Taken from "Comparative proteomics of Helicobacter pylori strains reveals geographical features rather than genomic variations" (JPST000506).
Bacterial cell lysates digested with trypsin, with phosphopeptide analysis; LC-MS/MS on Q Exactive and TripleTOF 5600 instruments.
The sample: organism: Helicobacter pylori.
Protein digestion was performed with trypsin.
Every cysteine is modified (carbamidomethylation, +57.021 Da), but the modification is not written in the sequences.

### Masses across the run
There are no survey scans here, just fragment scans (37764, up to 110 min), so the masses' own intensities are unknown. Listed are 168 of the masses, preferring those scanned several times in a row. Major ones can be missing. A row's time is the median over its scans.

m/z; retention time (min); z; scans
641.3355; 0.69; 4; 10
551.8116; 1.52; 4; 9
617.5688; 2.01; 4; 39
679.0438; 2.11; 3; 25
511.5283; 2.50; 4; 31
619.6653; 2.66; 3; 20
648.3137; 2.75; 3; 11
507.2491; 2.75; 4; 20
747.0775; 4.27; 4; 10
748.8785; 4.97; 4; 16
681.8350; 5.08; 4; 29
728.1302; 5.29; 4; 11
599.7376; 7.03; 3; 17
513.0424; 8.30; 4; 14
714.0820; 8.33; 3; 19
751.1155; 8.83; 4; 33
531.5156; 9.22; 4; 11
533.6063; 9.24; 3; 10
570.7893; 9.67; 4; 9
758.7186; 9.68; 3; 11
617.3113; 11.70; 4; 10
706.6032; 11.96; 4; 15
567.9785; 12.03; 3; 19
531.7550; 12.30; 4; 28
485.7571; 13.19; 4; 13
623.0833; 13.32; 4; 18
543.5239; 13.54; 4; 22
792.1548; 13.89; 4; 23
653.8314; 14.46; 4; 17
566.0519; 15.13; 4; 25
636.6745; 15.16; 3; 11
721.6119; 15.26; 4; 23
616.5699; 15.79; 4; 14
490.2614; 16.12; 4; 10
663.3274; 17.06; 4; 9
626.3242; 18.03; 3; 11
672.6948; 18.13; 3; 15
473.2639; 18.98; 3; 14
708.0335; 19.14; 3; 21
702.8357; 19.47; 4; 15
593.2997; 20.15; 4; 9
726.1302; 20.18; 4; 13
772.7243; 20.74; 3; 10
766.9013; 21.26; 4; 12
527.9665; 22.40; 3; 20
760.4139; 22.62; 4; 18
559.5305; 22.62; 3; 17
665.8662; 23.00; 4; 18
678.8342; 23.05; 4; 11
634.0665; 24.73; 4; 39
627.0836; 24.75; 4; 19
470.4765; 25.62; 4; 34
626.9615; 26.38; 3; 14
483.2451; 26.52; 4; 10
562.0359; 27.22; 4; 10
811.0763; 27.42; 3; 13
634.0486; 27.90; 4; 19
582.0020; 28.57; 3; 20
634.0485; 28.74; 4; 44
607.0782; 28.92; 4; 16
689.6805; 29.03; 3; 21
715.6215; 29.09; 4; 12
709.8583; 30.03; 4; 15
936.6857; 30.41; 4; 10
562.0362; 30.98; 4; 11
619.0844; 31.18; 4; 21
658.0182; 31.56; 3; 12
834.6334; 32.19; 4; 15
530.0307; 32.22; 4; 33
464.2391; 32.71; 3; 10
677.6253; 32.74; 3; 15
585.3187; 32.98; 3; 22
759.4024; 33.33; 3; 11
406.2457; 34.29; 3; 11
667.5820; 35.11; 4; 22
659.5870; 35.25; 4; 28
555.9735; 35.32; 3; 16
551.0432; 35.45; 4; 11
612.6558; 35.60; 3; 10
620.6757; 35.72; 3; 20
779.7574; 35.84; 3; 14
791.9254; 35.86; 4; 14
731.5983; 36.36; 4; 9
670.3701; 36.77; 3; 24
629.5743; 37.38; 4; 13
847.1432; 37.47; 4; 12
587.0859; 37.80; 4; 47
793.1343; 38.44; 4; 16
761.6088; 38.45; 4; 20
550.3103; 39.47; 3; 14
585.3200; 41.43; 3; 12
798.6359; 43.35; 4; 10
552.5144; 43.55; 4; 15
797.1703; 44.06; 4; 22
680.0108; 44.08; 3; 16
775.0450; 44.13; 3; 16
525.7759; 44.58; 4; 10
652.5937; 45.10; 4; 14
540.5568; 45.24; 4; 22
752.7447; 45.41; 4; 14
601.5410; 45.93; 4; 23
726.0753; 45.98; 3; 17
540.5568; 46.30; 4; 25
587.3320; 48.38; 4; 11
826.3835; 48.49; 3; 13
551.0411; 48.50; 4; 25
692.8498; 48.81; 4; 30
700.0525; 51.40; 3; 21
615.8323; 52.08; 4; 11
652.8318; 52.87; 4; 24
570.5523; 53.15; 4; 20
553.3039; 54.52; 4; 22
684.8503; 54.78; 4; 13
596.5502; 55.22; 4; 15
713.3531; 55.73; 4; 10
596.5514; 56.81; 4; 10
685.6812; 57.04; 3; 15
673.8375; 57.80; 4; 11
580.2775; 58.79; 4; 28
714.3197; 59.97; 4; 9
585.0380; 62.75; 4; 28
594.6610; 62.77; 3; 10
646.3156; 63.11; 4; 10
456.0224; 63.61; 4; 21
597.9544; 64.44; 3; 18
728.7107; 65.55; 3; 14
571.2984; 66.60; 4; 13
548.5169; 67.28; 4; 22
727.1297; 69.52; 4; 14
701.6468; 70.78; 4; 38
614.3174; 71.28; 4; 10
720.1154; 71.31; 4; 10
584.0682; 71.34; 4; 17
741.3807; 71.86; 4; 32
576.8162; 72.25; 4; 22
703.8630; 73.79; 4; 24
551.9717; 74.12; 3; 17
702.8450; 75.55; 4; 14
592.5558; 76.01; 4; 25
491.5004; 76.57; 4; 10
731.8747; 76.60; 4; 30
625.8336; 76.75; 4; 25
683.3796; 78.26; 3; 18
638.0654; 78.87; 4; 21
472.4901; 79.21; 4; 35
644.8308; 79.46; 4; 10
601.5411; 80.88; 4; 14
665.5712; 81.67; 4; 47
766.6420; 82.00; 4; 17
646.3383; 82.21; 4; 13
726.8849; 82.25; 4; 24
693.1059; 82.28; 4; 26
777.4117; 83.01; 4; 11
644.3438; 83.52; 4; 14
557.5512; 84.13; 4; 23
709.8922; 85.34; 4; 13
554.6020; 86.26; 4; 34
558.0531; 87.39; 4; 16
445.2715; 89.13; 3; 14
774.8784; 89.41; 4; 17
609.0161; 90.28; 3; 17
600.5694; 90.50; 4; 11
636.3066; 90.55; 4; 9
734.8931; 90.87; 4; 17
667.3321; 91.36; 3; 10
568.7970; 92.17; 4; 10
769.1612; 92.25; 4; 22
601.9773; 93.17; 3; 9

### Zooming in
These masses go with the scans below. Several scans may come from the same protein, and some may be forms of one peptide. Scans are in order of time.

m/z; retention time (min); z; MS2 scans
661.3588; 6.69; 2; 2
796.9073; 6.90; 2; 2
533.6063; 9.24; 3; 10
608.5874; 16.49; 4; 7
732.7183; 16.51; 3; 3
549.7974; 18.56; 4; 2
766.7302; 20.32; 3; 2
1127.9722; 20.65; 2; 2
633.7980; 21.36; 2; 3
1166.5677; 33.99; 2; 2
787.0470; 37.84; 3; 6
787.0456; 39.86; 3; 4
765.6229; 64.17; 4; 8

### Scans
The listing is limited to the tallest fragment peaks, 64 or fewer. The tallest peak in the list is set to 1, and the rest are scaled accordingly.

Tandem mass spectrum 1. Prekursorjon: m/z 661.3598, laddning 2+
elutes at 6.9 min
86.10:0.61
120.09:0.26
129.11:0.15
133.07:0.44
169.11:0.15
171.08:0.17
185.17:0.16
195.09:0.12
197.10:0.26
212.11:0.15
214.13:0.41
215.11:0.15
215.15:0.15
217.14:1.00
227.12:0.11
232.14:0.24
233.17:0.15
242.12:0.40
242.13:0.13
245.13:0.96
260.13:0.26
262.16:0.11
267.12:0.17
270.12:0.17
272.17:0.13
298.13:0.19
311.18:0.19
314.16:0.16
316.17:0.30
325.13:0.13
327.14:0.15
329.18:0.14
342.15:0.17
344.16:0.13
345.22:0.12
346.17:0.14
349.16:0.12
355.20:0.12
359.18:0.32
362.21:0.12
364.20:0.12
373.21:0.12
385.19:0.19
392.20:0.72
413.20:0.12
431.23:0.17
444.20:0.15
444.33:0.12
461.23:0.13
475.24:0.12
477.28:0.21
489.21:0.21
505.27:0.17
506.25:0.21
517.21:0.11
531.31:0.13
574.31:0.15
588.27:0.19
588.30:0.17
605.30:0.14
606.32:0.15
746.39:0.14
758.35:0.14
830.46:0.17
Putative peptide: not identified

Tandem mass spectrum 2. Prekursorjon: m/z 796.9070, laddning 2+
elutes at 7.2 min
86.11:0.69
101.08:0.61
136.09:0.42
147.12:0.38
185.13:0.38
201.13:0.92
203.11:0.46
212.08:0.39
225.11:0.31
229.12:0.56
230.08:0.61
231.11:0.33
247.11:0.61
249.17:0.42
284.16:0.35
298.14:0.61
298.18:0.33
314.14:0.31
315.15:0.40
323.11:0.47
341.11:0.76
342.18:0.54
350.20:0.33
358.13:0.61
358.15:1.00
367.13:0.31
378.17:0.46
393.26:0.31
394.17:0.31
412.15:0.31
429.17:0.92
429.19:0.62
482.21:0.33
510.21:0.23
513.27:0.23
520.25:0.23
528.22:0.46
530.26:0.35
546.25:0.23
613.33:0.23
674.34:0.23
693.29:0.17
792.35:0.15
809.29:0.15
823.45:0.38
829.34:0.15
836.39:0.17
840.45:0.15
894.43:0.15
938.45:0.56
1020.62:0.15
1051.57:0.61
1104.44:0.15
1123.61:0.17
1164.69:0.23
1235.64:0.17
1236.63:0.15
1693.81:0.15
Putative peptide: DNQAIIDSLTEFVK (0.90)
Fragment annotation: 823.45 -> y7, 1051.57 -> y9, 230.08 -> b2, 358.13 -> b3, 429.17 -> b4, 341.11 -> b3-NH3, 412.15 -> b4-NH3

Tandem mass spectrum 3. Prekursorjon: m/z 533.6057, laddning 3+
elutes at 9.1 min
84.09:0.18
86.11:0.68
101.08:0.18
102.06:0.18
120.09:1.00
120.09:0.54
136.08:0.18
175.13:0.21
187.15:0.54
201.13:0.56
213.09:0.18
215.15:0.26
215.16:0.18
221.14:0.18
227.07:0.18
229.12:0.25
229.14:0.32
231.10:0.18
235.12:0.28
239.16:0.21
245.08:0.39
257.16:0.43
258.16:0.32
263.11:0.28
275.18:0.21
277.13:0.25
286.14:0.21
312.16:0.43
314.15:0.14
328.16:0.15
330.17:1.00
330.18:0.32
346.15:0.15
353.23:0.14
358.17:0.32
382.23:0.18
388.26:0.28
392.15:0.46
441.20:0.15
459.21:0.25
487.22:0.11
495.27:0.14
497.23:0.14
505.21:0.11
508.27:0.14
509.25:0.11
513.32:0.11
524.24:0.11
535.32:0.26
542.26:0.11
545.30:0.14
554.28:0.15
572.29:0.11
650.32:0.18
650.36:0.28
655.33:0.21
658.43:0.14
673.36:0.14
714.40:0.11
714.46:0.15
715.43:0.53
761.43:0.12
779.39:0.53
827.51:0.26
Putative peptide: TLDLETFEDFIQK (0.99)
Fragment annotation: 275.18 -> y2, 388.26 -> y3, 535.32 -> y4, 650.36 -> y5, 779.39 -> y6, 330.17 -> b3, 572.29 -> b5, 257.16 -> y2-H2O, 554.28 -> b5-H2O, 655.33 -> b6-H2O

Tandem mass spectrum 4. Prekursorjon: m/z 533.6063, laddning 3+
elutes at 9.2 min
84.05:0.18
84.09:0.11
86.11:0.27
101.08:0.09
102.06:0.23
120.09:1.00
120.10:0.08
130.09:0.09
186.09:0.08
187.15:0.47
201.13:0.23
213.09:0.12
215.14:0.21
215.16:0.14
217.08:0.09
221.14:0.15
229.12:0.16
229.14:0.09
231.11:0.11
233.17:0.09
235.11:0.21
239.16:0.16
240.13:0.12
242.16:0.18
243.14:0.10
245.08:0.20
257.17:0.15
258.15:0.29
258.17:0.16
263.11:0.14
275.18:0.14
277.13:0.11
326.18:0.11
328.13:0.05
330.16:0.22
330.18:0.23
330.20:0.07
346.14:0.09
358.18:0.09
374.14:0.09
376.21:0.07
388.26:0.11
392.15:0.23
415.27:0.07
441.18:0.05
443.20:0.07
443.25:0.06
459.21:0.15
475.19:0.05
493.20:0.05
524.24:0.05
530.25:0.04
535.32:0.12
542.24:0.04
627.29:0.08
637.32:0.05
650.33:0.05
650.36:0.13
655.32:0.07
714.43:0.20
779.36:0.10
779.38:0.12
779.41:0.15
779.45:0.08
The same precursor as scan 3 and at about the same time. The peaks in common include that scan's b3, y3 and y4.
Putative peptide: TLDLETFEDFIQK (0.90)
Fragment annotation: 388.26 -> y3, 535.32 -> y4, 215.14 -> b2, 330.16 -> b3, 443.25 -> b4, 258.15 -> y2-NH3

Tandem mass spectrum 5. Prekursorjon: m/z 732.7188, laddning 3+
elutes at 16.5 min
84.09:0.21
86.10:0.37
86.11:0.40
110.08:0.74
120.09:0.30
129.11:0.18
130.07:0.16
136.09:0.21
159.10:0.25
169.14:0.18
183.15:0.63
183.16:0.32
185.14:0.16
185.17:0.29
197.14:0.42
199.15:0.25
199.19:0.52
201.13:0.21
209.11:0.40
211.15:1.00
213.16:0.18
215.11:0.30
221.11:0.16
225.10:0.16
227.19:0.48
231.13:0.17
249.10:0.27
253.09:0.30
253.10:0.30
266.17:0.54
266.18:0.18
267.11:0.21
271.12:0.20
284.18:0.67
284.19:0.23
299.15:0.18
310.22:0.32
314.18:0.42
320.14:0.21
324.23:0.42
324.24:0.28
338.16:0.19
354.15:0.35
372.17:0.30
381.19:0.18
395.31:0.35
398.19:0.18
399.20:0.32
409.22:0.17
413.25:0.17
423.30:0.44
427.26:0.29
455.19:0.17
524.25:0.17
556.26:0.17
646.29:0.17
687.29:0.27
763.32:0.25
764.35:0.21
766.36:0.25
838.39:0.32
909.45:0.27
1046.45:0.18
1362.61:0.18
Putative peptide: VPLLVVDVWEHAYYIDHK (0.60)
Fragment annotation: 284.18 -> y2, 399.20 -> y3, 909.45 -> y7, 423.30 -> b4, 381.19 -> y3-H2O

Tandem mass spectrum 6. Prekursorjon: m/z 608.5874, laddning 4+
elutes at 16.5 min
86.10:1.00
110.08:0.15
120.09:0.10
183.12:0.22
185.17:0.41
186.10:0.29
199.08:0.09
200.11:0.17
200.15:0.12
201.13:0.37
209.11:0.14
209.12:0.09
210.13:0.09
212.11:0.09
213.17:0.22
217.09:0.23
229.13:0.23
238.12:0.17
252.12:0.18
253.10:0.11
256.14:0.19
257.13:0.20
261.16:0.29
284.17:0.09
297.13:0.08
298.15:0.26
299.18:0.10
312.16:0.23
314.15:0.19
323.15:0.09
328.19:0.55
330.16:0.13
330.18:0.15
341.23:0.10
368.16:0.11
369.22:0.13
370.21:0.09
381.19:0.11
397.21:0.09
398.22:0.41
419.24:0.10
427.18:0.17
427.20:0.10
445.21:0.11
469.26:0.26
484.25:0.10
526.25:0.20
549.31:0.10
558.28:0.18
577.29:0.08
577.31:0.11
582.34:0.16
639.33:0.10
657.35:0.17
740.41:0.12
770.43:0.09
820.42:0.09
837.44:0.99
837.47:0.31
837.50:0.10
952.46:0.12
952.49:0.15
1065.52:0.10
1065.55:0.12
Putative peptide: IVDLSEIIANAQVIDPSALAHNK (0.90)
Fragment annotation: 398.22 -> y3, 469.26 -> y4, 582.34 -> y5, 740.41 -> y7, 837.47 -> y8, 419.24 -> y8²⁺, 952.49 -> y9, 1065.55 -> y10, 328.19 -> b3, 657.35 -> b6, 770.43 -> b7, 381.19 -> y3-NH3, 820.42 -> y8-NH3, 639.33 -> b6-H2O, 299.18 -> int IAN, 314.15 -> int NAQ, 323.15 -> int AHN, 369.22 -> int PSAL, 577.31 -> int PSALAH

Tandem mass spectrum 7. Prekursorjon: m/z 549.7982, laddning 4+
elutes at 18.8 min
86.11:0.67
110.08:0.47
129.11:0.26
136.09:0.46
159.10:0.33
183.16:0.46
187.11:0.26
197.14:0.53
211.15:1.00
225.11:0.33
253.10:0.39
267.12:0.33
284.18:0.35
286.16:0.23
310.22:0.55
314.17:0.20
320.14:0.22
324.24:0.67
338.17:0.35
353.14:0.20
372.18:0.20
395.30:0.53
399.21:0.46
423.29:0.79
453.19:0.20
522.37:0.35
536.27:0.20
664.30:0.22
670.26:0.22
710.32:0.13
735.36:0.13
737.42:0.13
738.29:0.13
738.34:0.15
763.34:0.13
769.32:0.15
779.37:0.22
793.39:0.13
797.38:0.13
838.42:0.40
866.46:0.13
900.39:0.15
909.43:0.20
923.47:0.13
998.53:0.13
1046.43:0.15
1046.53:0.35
Putative peptide: VPLLVVDVWEHAYYIDHK (0.90)
Fragment annotation: 399.21 -> y3, 838.42 -> y6, 909.43 -> y7, 1046.53 -> y8, 423.29 -> b4, 522.37 -> b5, 779.37 -> y12-H2O²⁺, 395.30 -> a4

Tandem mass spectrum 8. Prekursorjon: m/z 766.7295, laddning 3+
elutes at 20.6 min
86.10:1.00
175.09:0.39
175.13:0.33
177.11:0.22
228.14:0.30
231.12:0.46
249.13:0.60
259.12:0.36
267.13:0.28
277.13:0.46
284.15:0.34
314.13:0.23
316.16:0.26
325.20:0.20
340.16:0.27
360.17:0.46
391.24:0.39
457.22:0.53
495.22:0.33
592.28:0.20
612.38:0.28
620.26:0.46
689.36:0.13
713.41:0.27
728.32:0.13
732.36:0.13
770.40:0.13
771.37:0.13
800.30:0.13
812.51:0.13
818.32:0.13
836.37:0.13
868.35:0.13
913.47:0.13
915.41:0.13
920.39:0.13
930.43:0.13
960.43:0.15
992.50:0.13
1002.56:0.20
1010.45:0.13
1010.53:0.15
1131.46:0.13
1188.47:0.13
Putative peptide: no peptide assigned

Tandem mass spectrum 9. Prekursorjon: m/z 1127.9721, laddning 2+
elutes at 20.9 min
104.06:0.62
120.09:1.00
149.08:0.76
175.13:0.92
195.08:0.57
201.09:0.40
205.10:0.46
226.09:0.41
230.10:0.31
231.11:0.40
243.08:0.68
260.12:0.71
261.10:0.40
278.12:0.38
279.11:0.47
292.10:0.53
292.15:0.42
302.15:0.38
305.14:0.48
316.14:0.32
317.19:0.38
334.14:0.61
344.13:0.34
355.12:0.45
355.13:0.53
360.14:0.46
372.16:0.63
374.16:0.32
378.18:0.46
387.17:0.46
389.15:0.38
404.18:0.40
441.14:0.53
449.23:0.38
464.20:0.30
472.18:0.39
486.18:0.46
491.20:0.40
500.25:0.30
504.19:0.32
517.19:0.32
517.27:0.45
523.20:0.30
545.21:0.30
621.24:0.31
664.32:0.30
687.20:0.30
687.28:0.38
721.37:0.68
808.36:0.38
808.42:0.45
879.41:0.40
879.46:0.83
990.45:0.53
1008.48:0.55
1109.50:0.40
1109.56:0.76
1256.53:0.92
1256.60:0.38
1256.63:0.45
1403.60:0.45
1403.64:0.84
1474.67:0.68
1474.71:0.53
Putative peptide: MQENYDAFFTEASGFLNDR (0.99)
Fragment annotation: 404.18 -> y3, 517.27 -> y4, 721.37 -> y6, 1008.48 -> y9, 1109.50 -> y10, 1256.60 -> y11, 1403.64 -> y12, 1474.71 -> y13, 389.15 -> b3, 387.17 -> y3-NH3, 500.25 -> y4-NH3, 990.45 -> y9-H2O

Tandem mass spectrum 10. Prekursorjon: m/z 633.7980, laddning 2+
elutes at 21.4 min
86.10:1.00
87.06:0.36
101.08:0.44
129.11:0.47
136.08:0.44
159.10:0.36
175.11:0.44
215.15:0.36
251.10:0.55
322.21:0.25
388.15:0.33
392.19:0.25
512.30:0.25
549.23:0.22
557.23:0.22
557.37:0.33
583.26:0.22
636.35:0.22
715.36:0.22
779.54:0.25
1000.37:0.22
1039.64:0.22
Putative peptide: unidentified

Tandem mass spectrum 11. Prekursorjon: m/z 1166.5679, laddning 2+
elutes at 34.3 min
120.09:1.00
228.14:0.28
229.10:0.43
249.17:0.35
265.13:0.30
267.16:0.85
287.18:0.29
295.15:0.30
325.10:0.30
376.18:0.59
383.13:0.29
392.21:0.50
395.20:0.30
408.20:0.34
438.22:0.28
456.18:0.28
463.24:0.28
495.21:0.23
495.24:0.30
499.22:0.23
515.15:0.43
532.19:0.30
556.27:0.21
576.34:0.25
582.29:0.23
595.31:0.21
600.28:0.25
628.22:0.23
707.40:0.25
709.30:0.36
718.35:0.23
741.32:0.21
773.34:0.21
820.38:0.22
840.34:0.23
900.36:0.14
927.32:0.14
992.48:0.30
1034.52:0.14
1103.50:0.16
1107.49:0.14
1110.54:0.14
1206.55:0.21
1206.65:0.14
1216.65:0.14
Putative peptide: FFNNITYLIVDGNNMIASTGK (0.45); FFNNITYIIVDGNNMIASTGK (0.45)
Fragment annotation (top candidate): 392.21 -> y4, 463.24 -> y5, 576.34 -> y6, 992.48 -> y10, 1206.55 -> y12, 295.15 -> b2, 287.18 -> y3-H2O

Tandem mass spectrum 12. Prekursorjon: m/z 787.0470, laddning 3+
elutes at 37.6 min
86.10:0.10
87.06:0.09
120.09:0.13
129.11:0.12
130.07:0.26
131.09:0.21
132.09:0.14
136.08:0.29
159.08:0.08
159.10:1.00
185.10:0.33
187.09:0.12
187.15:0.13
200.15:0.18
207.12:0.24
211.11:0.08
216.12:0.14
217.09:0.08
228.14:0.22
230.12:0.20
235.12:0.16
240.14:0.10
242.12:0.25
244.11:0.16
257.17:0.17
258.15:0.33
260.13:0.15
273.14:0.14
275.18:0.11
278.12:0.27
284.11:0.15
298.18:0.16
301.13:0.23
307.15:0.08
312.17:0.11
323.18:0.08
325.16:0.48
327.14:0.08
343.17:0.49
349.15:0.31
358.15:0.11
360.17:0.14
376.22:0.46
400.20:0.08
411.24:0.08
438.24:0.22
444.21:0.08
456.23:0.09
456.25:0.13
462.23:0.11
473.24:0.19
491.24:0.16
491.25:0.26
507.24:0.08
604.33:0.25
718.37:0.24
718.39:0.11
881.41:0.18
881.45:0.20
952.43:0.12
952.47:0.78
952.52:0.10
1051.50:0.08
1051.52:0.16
Putative peptide: SATTLFGSGWNWVAYNLDTQK (0.90)
Fragment annotation: 376.22 -> y3, 491.25 -> y4, 604.33 -> y5, 718.37 -> y6, 881.45 -> y7, 952.47 -> y8, 473.24 -> y4-H2O, 343.17 -> b4-H2O, 456.25 -> b5-H2O, 349.15 -> int AYN, 358.15 -> int GWN, 444.21 -> int NLDT

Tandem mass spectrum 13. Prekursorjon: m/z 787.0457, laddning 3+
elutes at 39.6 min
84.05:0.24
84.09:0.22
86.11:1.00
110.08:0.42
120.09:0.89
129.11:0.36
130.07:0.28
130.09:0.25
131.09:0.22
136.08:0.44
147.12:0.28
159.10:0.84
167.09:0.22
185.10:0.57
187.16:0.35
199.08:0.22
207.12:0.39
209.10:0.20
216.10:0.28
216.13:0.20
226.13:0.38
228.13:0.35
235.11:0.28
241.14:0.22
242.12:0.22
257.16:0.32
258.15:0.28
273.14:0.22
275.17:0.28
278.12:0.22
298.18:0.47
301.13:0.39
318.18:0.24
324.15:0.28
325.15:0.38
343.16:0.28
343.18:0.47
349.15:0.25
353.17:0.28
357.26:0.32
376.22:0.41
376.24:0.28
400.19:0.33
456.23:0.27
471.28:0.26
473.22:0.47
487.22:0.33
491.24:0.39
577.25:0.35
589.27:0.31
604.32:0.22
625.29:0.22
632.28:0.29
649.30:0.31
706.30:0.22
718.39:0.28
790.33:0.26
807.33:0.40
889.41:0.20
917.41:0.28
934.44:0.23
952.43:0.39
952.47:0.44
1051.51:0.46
The same precursor as scan 12, but 2 min later. Shared peaks include scan 12's y3, y5 and y8.
Putative peptide: SATTLFGSGWNWVAYNLDTQK (0.90)
Fragment annotation: 275.17 -> y2, 376.22 -> y3, 491.24 -> y4, 604.32 -> y5, 952.47 -> y8, 257.16 -> y2-H2O, 258.15 -> y2-NH3, 473.22 -> y4-H2O, 934.44 -> y16-H2O²⁺, 242.12 -> b3-H2O, 343.16 -> b4-H2O, 456.23 -> b5-H2O

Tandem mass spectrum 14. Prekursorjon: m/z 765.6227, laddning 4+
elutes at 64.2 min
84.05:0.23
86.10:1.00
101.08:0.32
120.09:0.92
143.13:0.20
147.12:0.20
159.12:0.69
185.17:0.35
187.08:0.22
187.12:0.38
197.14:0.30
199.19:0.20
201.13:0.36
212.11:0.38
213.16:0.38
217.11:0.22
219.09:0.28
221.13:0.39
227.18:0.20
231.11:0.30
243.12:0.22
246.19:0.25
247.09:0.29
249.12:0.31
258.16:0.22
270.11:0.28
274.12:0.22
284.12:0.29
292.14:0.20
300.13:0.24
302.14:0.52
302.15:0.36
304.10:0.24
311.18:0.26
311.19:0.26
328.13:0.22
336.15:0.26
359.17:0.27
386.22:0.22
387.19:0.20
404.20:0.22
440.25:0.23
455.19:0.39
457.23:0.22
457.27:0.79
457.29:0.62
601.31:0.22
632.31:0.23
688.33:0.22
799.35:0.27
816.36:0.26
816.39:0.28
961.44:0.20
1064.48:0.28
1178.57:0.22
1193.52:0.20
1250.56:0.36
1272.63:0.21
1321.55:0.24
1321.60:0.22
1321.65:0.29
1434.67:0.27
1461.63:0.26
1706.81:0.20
Putative peptide: SVDMGFFSGIQLAGETFQSTLRDDPNVK (0.60)
Fragment annotation: 457.27 -> y4, 1706.81 -> y15, 302.14 -> b3, 440.25 -> y4-NH3, 816.39 -> y14-H2O²⁺, 1178.57 -> b22-NH3²⁺

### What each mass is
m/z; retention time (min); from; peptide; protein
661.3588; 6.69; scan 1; not assigned; -
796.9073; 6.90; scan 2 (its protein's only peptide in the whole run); DNQAIIDSLTEFVK; fliD (rests on one peptide)
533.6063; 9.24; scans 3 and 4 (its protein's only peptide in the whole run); TLDLETFEDFIQK; trmB (rests on one peptide)
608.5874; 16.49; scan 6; IVDLSEIIANAQVIDPSALAHNK; a variant or close relative of greA
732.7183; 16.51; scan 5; VPLLVVDVWEHAYYIDHK (uncertain); sodB, if the peptide is right
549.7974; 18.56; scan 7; VPLLVVDVWEHAYYIDHK; sodB
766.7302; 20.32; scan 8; not assigned; -
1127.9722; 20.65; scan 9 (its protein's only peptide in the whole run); MQENYDAFFTEASGFLNDR; D-lactate dehydrogenase (cytochrome) (A0ABD7CDB4) (rests on one peptide)
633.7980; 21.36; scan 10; not assigned; -
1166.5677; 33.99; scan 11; FFNNITYLIVDGNNMIASTGK (I or L uncertain); pgbB
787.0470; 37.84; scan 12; SATTLFGSGWNWVAYNLDTQK; a variant or close relative of sodB
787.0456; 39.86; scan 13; SATTLFGSGWNWVAYNLDTQK; a variant or close relative of sodB
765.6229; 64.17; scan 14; SVDMGFFSGIQLAGETFQSTLRDDPNVK (uncertain); alpA, if the peptide is right

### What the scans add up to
- Scans 7, 12 and 13: 2 peptides of Superoxide dismutase [Fe] (sodB, P43312) or of its close relatives. Scan 5 may belong here too.